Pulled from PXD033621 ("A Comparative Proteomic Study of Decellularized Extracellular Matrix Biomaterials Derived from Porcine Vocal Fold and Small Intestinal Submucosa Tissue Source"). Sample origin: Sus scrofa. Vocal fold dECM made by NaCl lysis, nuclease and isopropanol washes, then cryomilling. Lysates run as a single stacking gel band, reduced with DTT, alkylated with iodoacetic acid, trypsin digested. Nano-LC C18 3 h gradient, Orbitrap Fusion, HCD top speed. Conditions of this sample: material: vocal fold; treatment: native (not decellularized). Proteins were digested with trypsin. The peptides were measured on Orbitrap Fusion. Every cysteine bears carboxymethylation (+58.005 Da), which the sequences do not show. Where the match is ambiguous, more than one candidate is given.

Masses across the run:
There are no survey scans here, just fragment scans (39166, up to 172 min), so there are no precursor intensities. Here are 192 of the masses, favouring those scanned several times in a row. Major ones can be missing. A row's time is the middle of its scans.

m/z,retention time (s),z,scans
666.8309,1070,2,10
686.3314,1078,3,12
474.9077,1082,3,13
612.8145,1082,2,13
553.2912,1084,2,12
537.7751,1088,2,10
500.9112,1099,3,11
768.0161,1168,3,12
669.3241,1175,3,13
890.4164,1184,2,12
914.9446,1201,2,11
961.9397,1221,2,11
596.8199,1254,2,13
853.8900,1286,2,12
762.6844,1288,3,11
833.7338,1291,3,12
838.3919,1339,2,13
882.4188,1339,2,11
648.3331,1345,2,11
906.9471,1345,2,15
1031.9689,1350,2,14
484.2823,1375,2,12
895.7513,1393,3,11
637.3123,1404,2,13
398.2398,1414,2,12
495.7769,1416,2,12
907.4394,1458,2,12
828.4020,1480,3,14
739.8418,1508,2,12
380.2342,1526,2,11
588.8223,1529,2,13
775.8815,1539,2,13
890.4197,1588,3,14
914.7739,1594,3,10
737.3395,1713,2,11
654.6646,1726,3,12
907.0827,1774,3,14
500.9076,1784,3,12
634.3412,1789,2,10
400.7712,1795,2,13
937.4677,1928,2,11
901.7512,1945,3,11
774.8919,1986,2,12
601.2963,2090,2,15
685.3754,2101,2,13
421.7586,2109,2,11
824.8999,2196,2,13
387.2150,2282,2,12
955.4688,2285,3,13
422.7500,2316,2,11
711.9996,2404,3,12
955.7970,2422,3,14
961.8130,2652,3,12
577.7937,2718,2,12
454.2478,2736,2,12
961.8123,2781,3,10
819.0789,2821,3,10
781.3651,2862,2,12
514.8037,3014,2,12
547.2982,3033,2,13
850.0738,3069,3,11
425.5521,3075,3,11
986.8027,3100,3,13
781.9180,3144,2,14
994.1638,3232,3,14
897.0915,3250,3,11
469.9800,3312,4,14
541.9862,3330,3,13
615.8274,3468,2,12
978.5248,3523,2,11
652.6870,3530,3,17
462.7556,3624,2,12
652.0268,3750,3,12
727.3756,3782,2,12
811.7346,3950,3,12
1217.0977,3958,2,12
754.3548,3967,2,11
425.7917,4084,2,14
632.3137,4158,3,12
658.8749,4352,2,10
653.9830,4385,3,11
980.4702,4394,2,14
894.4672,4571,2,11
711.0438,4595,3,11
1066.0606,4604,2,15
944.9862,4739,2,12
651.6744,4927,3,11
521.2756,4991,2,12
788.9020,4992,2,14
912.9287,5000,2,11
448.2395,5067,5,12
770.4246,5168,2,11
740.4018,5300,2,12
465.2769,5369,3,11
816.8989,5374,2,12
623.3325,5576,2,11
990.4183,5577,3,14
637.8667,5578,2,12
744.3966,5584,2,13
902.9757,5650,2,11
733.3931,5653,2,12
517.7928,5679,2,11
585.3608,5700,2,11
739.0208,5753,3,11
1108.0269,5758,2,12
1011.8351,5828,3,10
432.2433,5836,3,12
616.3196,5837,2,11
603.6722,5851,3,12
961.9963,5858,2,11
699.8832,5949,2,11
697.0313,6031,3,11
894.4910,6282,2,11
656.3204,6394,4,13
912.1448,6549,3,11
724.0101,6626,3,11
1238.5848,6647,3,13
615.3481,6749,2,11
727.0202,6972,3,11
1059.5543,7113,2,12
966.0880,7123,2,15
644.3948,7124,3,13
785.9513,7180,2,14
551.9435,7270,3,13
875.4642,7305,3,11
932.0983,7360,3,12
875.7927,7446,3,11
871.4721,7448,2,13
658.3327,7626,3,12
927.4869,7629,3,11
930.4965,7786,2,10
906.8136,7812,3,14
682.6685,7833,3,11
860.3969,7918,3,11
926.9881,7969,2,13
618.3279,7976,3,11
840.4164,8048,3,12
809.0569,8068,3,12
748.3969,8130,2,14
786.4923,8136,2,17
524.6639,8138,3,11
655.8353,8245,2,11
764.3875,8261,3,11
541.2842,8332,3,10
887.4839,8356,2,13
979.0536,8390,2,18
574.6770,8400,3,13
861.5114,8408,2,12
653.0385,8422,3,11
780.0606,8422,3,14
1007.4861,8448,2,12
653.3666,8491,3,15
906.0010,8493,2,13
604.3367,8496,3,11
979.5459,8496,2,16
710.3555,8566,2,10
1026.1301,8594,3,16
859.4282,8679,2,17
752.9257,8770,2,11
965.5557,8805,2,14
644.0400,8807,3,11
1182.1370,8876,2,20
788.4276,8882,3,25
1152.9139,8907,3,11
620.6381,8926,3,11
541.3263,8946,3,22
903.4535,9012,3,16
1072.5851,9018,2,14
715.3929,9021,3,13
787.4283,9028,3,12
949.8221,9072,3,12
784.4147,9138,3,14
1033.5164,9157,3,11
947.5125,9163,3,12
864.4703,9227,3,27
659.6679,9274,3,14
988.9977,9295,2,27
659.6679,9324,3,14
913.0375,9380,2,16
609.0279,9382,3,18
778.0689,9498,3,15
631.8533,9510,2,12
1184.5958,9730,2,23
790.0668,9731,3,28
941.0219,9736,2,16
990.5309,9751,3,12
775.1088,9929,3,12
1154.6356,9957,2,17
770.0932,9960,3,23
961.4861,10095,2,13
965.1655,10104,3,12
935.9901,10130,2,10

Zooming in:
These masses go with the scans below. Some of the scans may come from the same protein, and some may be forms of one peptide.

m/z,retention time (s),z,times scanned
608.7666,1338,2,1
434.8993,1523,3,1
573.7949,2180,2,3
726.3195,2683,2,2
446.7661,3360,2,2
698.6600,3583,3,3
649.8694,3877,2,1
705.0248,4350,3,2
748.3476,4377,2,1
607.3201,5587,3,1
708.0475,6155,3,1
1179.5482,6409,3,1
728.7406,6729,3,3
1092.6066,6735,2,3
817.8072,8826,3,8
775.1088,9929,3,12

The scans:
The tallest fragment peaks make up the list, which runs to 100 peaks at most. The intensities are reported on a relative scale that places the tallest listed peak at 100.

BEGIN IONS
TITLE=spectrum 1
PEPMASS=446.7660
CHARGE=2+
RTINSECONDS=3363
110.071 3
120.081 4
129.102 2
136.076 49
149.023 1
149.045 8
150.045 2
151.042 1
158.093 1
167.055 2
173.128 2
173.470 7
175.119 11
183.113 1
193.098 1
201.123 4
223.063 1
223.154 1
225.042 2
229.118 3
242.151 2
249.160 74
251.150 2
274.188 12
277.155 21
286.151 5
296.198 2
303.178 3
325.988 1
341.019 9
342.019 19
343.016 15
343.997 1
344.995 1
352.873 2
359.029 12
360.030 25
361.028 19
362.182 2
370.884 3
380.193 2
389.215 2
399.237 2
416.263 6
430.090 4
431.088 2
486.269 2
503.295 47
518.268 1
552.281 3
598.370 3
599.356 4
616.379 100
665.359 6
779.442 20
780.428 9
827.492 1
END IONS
Ranked matches:
- LYLSLQR - firm
Fragment ions: 136.076: Y immonium, 158.093: y1-NH3, 173.128: internal-LS-CO, 175.119: y1, 183.113: internal-LS-H2O, 201.123: internal-LS, 242.151: internal-LQ, 249.160: a2, 277.155: b2, 286.151: y2-NH3, 303.178: y2, 399.237: y3-NH3, 416.263: y3, 486.269: y4-NH3, 503.295: y4, 598.370: y5-H2O, 599.356: y5-NH3, 616.379: y5, 779.442: y6

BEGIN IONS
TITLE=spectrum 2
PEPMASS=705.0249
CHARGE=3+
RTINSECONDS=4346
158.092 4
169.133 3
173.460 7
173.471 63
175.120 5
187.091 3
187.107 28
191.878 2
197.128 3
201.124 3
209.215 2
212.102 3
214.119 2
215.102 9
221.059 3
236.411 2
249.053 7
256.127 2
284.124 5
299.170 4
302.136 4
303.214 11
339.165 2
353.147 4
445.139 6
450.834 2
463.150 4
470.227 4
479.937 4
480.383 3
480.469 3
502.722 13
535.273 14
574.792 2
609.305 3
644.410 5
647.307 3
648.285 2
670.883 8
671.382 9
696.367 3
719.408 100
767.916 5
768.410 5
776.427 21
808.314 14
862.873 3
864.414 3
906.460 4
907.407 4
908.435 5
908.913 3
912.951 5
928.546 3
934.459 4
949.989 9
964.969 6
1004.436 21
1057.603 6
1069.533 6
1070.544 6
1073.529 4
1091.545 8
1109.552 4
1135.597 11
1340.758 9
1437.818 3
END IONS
Ranked matches:
- DVSCVNPPSVENAVILDKR - firm
Fragment ions: 158.092: y1-NH3, 175.120: y1, 187.107: a2, 212.102: internal-NP, 214.119: internal-VN, 215.102: b2, 221.059: internal-SC-CO, 249.053: internal-SC, 284.124: b3-H2O, 302.136: b3, 303.214: y2, 445.139: b4-H2O, 463.150: b4, 644.410: y5, 670.883: y12^2, 671.382: y12^2 M+1, 719.408: y13^2, 767.916: y14-NH3^2, 776.427: y14^2, 949.989: y17^2, 1057.603: y9, 1340.758: y12, 1437.818: y13

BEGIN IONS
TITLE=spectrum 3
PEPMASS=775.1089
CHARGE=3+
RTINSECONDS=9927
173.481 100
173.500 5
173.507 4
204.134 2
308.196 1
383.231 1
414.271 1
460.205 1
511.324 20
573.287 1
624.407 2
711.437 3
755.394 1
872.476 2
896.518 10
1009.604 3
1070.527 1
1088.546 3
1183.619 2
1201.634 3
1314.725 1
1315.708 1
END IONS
Ranked matches:
- SSGLDLSLVTDLLLGQSLPPLGK - firm
Fragment ions: 204.134: y2, 308.196: internal-LPP, 414.271: y4, 460.205: b5, 511.324: y5, 573.287: b6, 624.407: y6, 711.437: y7, 755.394: b8-H2O, 872.476: b9, 896.518: y9, 1009.604: y10, 1070.527: b11-H2O, 1088.546: b11, 1183.619: b12-H2O, 1201.634: b12, 1314.725: b13

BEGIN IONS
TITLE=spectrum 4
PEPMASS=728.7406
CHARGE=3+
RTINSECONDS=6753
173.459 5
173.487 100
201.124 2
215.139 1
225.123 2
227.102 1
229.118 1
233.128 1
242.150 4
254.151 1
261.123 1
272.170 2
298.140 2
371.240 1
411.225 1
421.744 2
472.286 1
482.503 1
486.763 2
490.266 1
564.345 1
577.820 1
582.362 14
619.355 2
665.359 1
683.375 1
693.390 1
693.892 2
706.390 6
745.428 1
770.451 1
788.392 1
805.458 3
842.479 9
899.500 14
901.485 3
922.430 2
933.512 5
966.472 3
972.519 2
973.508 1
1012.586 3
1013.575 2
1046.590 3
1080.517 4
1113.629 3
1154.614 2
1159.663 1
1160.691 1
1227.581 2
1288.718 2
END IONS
Ranked matches:
- LQFTPNSIAVTLGPYPPGLAK - firm
Fragment ions: 201.124: y2-NH3, 225.123: b2-NH3, 242.150: b2, 421.744: y8^2, 490.266: b4, 582.362: y6, 745.428: y7, 788.392: b7, 842.479: y8, 899.500: y9, 901.485: b8, 972.519: b9, 1012.586: y10, 1113.629: y11, 1154.614: b11-H2O
Likely also present: DLFNCVSFTVPR, charge 2, m/z 728.35; its peaks: 229.118: b2, 272.170: y2, 371.240: y3, 472.286: y4, 619.355: y5, 706.390: y6, 805.458: y7, 966.472: y8, 1080.517: y9, 1227.581: y10

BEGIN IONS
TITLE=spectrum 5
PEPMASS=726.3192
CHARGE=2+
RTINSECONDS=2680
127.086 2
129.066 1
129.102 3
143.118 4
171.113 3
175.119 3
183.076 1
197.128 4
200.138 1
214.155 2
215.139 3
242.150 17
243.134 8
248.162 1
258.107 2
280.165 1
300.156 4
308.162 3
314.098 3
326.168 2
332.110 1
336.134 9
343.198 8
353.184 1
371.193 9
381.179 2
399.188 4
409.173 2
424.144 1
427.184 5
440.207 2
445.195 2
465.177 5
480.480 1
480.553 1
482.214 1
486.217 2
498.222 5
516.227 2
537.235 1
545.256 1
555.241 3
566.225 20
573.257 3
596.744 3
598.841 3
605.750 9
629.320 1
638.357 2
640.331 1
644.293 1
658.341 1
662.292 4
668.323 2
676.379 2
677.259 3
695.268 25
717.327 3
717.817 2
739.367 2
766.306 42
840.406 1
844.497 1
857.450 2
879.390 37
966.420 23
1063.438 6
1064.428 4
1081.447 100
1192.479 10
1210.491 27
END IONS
Ranked matches:
- AGLES[Formyl]SLAETECR - good
Fragment ions: 129.066: b2, 143.118: internal-GL-CO, 171.113: internal-GL, 175.119: y1, 214.155: a3, 215.139: internal-LE-CO, 242.150: b3, 243.134: internal-LE, 300.156: internal-GLE, 314.098: internal-ES[Formyl]S-H2O, 332.110: internal-ES[Formyl]S, 336.134: y2, 343.198: a4, 353.184: b4-H2O, 371.193: b4, 445.195: internal-LES[Formyl]S, 465.177: y3, 486.217: b5, 545.256: a6, 555.241: b6-H2O, 566.225: y4, 573.257: b6, 596.744: y10-H2O^2, 605.750: y10^2, 662.292: y11^2, 668.323: b7-H2O, 677.259: y5-H2O, 695.268: y5, 739.367: b8-H2O, 766.306: y6, 879.390: y7, 966.420: y8, 1063.438: y9-H2O, 1064.428: y9-NH3, 1081.447: y9, 1192.479: y10-H2O, 1210.491: y10

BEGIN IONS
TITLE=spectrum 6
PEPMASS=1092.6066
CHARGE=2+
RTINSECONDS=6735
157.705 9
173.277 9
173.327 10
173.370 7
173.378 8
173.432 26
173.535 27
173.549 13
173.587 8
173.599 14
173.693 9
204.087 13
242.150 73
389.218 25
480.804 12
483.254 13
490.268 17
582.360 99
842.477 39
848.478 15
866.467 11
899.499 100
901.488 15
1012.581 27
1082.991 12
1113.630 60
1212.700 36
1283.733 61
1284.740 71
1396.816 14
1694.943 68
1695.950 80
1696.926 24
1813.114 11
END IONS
Same neutral mass as scan 4, in a different charge state and at about the same time. Shared peaks include scan 4's b2, b4, y6, y8, y9, y10 and y11.
Ranked matches:
- LQFTPNSIAVTLGPYPPGLAK - firm
Fragment ions: 242.150: b2, 389.218: b3, 483.254: internal-PNSIA, 490.268: b4, 582.360: y6, 842.477: y8, 899.499: y9, 1012.581: y10, 1113.630: y11, 1212.700: y12, 1283.733: y13, 1284.740: y13 M+1, 1396.816: y14, 1694.943: y17, 1695.950: y17 M+1

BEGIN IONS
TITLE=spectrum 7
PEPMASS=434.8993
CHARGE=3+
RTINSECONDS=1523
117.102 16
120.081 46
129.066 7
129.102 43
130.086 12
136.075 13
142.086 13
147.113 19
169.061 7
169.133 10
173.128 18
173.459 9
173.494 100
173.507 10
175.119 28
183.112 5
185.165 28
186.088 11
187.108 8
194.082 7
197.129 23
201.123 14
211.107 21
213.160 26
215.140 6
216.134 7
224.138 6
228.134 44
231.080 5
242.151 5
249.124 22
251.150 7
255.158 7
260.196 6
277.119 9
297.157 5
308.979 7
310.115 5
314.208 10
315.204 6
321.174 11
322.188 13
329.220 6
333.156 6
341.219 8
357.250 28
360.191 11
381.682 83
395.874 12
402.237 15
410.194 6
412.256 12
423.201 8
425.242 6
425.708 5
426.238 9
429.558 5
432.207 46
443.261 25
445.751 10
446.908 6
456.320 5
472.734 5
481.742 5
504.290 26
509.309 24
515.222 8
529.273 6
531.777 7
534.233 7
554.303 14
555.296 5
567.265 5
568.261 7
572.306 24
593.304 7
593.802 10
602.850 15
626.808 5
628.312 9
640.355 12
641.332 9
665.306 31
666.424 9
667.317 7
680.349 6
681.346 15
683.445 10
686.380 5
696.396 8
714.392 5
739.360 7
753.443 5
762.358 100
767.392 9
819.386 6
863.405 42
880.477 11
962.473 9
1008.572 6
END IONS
Ranked matches:
- VQLVTPCGSGKR - firm
Fragment ions: 175.119: y1, 211.107: b2-NH3, 224.138: y4^2, 228.134: b2, 314.208: internal-LVT, 333.156: y6^2, 341.219: b3, 381.682: y7^2, 423.201: y8-H2O^2, 432.207: y8^2, 472.734: y9-H2O^2, 481.742: y9^2, 504.290: y5, 529.273: y10-H2O^2, 593.304: y11-H2O^2, 593.802: y11-NH3^2, 665.306: y6, 762.358: y7, 863.405: y8, 962.473: y9

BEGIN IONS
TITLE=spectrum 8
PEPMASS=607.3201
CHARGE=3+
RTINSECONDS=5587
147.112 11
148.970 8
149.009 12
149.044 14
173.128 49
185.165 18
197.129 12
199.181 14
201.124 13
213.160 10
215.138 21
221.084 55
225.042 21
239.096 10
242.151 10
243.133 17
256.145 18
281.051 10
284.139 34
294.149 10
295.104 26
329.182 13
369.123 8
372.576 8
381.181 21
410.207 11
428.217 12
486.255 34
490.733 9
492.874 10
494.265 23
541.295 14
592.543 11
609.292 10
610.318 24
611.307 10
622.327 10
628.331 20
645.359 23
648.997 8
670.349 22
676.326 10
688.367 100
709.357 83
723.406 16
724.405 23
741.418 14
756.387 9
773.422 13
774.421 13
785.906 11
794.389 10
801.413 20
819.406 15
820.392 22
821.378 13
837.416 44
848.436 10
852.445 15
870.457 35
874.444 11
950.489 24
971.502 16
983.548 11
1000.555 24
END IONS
Ranked matches:
- TVQGLEIELQSQLSM[Oxidation]K - firm
Fragment ions: 147.112: y1, 173.128: a2, 201.124: b2, 215.138: internal-LE-CO, 242.151: internal-LQ, 243.133: internal-LE, 294.149: y2, 329.182: b3, 381.181: y3, 410.207: y7-H2O^2, 428.217: internal-QGLE, 494.265: y4, 610.318: b6-H2O, 611.307: b6-NH3, 622.327: y5, 628.331: b6, 645.359: y6-CH4SO, 709.357: y6, 723.406: b7-H2O, 741.418: b7, 801.413: y14-H2O^2, 819.406: y7-H2O, 820.392: y7-NH3, 837.416: y7, 852.445: b8-H2O, 870.457: b8, 983.548: b9

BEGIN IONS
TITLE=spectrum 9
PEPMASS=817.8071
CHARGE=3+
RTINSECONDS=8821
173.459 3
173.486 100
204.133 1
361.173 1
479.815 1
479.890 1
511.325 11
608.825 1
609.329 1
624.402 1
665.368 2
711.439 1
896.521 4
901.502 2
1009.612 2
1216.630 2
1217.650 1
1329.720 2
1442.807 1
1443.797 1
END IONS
Against scan 3, this peptide measures about 128.09 Da heavier. Shared peaks include scan 3's y2, y5, y6, y7, y9 and y10. Moved by the same mass: scan 3's b11 to 1216.630 (b12 here), b12 to 1329.720 (b13 here), b13 to 1442.807 (b14 here).
Ranked matches:
- KSSGLDLSLVTDLLLGQSLPPLGK - good
Fragment ions: 204.133: y2, 511.325: y5, 608.825: b12^2, 609.329: b12^2 M+1, 624.402: y6, 665.368: b13^2, 711.439: y7, 896.521: y9, 901.502: b9, 1009.612: y10, 1216.630: b12, 1329.720: b13, 1442.807: b14

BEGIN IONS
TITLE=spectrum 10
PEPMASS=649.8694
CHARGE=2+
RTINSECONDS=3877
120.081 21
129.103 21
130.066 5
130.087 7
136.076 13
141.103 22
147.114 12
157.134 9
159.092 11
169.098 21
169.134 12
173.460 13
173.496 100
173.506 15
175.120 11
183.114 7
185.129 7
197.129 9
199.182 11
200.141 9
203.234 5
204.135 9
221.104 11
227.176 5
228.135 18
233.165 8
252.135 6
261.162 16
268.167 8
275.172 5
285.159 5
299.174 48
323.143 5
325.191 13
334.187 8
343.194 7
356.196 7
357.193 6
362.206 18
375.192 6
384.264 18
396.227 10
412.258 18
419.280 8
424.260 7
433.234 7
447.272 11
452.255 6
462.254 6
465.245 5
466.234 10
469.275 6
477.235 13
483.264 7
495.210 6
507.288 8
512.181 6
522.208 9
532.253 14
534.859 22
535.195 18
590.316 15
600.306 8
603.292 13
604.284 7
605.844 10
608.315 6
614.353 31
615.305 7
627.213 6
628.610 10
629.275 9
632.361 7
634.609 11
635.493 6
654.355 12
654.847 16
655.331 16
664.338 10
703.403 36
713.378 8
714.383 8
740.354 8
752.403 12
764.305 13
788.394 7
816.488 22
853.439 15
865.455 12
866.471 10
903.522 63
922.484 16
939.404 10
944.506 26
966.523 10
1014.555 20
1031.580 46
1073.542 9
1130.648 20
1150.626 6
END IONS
Ranked matches:
- APVQSILLDSAGK - firm
Fragment ions: 129.103: y1-H2O, 130.087: y1-NH3, 141.103: a2, 147.114: y1, 169.098: b2, 204.135: y2, 268.167: b3, 275.172: y3, 325.191: internal-PVQ, 362.206: y4, 396.227: b4, 465.245: b5-H2O, 466.234: b5-NH3, 477.235: y5, 483.264: b5, 507.288: y10-H2O^2, 590.316: y6, 605.844: y12-NH3^2, 614.353: y12^2, 703.403: y7, 816.488: y8, 903.522: y9, 1014.555: y10-NH3, 1031.580: y10, 1130.648: y11

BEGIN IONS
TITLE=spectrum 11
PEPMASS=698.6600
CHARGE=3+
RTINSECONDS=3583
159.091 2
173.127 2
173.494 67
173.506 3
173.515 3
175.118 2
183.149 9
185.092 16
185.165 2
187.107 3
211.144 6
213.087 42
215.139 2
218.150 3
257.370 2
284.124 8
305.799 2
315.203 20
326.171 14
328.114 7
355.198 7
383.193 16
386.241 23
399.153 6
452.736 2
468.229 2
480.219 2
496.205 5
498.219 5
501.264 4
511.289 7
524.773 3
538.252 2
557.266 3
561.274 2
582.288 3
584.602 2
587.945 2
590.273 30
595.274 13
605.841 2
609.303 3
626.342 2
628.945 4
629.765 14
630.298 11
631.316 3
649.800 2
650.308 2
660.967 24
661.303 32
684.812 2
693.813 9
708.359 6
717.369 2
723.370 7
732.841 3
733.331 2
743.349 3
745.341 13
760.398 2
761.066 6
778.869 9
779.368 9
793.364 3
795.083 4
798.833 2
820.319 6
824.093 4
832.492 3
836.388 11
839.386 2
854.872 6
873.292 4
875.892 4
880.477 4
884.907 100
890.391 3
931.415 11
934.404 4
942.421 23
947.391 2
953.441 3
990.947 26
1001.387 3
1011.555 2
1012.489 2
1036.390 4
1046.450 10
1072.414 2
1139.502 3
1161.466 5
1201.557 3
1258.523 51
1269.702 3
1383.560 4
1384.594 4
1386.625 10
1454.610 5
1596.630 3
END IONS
Ranked matches:
- IPDPDAVKPDDWDEDAPAK - firm
Fragment ions: 159.091: W immonium, 183.149: a2, 185.092: internal-PD-CO, 211.144: b2, 213.087: internal-PD, 218.150: y2, 284.124: internal-PDA, 315.203: y3, 326.171: b3, 328.114: internal-DPD, 383.193: internal-PDAV, 386.241: y4, 399.153: internal-DPDA, 496.205: internal-PDPDA, 501.264: y5, 511.289: internal-PDAVK, 524.773: b10^2, 538.252: b5, 582.288: b11^2, 590.273: y16^3, 595.274: internal-PDPDAV, 629.765: y11^2, 660.967: y18^3, 661.303: y18^3 M+1, 684.812: y12-H2O^2, 693.813: y12^2, 708.359: b7, 732.841: b13^2, 743.349: y13^2, 745.341: y7, 778.869: y14^2, 779.368: y14^2 M+1, 836.388: y15^2, 854.872: b15^2, 875.892: y16-H2O^2, 884.907: y16^2, 890.391: b16^2, 931.415: y8, 942.421: y17^2, 990.947: y18^2, 1046.450: y9, 1161.466: y10, 1258.523: y11, 1386.625: y12

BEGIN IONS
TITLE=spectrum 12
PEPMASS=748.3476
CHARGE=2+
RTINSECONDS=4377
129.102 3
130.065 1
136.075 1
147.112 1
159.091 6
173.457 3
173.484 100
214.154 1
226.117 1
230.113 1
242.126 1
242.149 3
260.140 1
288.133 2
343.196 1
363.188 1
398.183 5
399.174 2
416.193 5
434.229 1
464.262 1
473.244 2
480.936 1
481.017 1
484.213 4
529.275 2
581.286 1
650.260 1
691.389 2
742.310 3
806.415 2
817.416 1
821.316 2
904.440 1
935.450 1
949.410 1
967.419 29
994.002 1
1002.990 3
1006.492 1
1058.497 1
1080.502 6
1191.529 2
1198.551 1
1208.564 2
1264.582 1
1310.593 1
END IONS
Ranked matches:
- WTQLPQCFATDK - firm
Fragment ions: 129.102: y1-H2O, 147.112: y1, 159.091: W immonium, 260.140: a2, 288.133: b2, 343.196: internal-TQL, 363.188: y3, 398.183: b3-H2O, 416.193: b3, 434.229: y4, 484.213: y8^2, 529.275: b4, 581.286: y5, 742.310: y6, 949.410: y8-H2O, 967.419: y8, 1080.502: y9, 1191.529: y10-NH3, 1208.564: y10

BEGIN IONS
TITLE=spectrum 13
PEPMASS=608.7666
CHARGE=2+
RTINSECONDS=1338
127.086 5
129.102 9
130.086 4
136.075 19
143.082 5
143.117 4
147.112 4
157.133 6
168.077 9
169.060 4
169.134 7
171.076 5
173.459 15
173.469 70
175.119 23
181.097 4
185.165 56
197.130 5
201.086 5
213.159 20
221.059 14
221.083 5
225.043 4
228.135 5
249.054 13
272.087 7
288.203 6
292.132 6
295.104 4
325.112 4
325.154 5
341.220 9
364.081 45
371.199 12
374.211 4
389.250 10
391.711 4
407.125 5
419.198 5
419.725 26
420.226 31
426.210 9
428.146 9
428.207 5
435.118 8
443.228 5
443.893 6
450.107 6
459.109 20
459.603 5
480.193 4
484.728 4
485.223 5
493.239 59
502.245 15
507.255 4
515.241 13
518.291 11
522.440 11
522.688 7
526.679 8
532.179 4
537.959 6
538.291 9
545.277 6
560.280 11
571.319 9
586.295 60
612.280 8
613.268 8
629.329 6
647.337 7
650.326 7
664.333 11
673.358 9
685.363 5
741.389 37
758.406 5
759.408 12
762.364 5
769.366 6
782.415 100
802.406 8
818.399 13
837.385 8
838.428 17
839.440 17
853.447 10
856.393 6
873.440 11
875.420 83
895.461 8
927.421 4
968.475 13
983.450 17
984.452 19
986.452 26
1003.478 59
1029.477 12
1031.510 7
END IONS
Ranked matches:
- SCDAPVPENAR - firm
Fragment ions: 175.119: y1, 221.059: a2, 249.054: b2, 364.081: b3, 391.711: y7^2, 407.125: a4, 435.118: b4, 586.295: y5, 685.363: y6, 782.415: y7, 853.447: y8, 968.475: y9

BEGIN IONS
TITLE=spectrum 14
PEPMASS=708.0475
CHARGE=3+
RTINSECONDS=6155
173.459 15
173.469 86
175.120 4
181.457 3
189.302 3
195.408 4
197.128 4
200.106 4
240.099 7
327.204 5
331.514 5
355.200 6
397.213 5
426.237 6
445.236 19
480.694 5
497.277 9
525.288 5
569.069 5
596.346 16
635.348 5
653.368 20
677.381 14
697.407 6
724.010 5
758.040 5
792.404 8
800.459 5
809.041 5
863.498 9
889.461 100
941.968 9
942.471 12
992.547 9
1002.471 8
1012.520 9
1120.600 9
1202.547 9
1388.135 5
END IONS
Ranked matches:
- SPAVAAVGPIEQLPDFNQIR - firm
Fragment ions: 175.120: y1, 327.204: a4, 355.200: b4, 397.213: internal-GPIE, 426.237: b5, 445.236: y7^2, 497.277: b6, 596.346: b7, 635.348: b8-H2O, 653.368: b8, 677.381: y5, 792.404: y6, 863.498: b10, 889.461: y7, 992.547: b11, 1120.600: b12

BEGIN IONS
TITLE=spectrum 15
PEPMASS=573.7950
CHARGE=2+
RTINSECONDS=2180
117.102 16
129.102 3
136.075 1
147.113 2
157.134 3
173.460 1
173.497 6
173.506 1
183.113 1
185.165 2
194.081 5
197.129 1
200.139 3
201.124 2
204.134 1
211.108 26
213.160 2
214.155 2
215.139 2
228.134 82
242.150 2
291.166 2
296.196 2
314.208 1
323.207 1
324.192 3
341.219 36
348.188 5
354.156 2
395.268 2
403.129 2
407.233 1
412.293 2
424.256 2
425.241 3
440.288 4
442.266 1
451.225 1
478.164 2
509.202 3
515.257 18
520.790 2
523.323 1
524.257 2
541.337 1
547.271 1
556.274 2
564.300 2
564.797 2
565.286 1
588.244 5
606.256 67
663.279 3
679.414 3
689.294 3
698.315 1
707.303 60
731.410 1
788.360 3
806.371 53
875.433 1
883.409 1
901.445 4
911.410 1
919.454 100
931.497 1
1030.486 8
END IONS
Compared with scan 7, the neutral mass is about 156.10 Da lighter. Shared peaks include that scan's b2 and b3. Shifted by that mass, divided by the ion's charge: that scan's y5 to 348.188 (y4 here), y6 to 509.202 (y5 here), y7 to 606.256 (y6 here), y8 to 707.303 (y7 here), y8^2 to 354.156 (y7^2 here).
Ranked matches:
- VQLVTPCGSGK - firm
Fragment ions: 129.102: y1-H2O, 147.113: y1, 183.113: internal-VT-H2O, 185.165: internal-LV-CO, 200.139: a2, 201.124: internal-VT, 204.134: y2, 211.108: b2-NH3, 213.160: internal-LV, 214.155: internal-QL-CO, 228.134: b2, 242.150: internal-QL, 291.166: y3, 296.196: internal-LVT-H2O, 314.208: internal-LVT, 323.207: b3-H2O, 324.192: b3-NH3, 341.219: b3, 348.188: y4, 354.156: y7^2, 403.129: internal-PCGS, 412.293: a4, 440.288: b4, 442.266: internal-QLVT, 451.225: y9-H2O^2, 509.202: y5, 515.257: y10-H2O^2, 523.323: b5-H2O, 524.257: y10^2, 541.337: b5, 565.286: precursor-NH3^2, 588.244: y6-H2O, 606.256: y6, 689.294: y7-H2O, 707.303: y7, 788.360: y8-H2O, 806.371: y8, 901.445: y9-H2O, 919.454: y9, 1030.486: y10-NH3

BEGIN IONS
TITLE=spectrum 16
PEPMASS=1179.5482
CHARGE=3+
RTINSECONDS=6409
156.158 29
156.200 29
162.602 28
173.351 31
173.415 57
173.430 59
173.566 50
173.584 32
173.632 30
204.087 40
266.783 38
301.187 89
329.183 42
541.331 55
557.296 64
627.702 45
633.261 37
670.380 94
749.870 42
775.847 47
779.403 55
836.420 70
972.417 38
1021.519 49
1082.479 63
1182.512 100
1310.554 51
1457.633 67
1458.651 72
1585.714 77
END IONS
Ranked matches:
- IVSGALEPDQEYTYGQ[Deamidated]VVQFQCNAGYSLDGPK picked at isotope +1 - speculative
- IVSGALEPDQ[Deamidated]EYTYGQVVQFQCNAGYSLDGPK picked at isotope +1 - speculative
- IVSGALEPDQEYTYGQVVQFQCNAGYSLDGPK picked at isotope +2 - speculative
Deamidation and a 13C precursor both add about 1 Da.
Fragment ions (best match): 301.187: y3, 329.183: internal-SGAL, 541.331: b6, 670.380: b7, 779.403: y7, 836.420: y8, 1182.512: y11, 1310.554: y12, 1457.633: y13, 1585.714: y14

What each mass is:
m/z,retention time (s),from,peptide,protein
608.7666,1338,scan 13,SCDAPVPENAR,Complement factor H isoform a (A0A480TLF3)
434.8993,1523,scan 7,VQLVTPCGSGKR,BPIFB5
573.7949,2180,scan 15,VQLVTPCGSGK,BPIFB5
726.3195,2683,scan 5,AGLES[Formyl]SLAETECR,KRT15 (or a close relative)
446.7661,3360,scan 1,LYLSLQR,BPIFB5
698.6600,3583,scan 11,IPDPDAVKPDDWDEDAPAK,CANX
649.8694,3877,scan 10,APVQSILLDSAGK,RETSAT
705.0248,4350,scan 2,DVSCVNPPSVENAVILDKR,Complement factor H isoform a (A0A480TLF3)
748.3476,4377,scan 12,WTQLPQCFATDK,Complement factor H isoform a (A0A480TLF3)
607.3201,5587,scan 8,TVQGLEIELQSQLSM[Oxidation]K,KRT15 (or a close relative)
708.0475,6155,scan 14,SPAVAAVGPIEQLPDFNQIR,Mitochondrial-processing peptidase subunit beta (A0A480YU03)
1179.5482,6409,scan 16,IVSGALEPDQEYTYGQ[Deamidated]VVQFQCNAGYSLDGPK picked at isotope +1 (uncertain),Complement factor H isoform a (A0A480TLF3)
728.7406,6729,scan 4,LQFTPNSIAVTLGPYPPGLAK,BPIFB5
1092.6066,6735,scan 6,LQFTPNSIAVTLGPYPPGLAK,BPIFB5
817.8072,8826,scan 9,KSSGLDLSLVTDLLLGQSLPPLGK,BPIFB5
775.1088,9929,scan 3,SSGLDLSLVTDLLLGQSLPPLGK,BPIFB5

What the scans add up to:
- Scans 1, 3, 4, 6, 7, 9 and 15: 6 peptides of Long palate lung and nasal epithelium protein 5 (BPIFB5, A0A4X1T131). These scans cover residues 80-103, 138-144, 265-276 and 413-433 of its 492 residues.
- Scans 2, 12, 13 and 16: 4 peptides of Complement factor H isoform a (A0A480TLF3). These scans cover residues 164-195, 513-523, 744-755 and 1058-1076 of its 1241 residues.
- Scans 5 and 8: 2 peptides of Keratin, type I cytoskeletal 19 (KRT15, A0A8D0PSM8). These scans cover residues 361-389 of its 487 residues.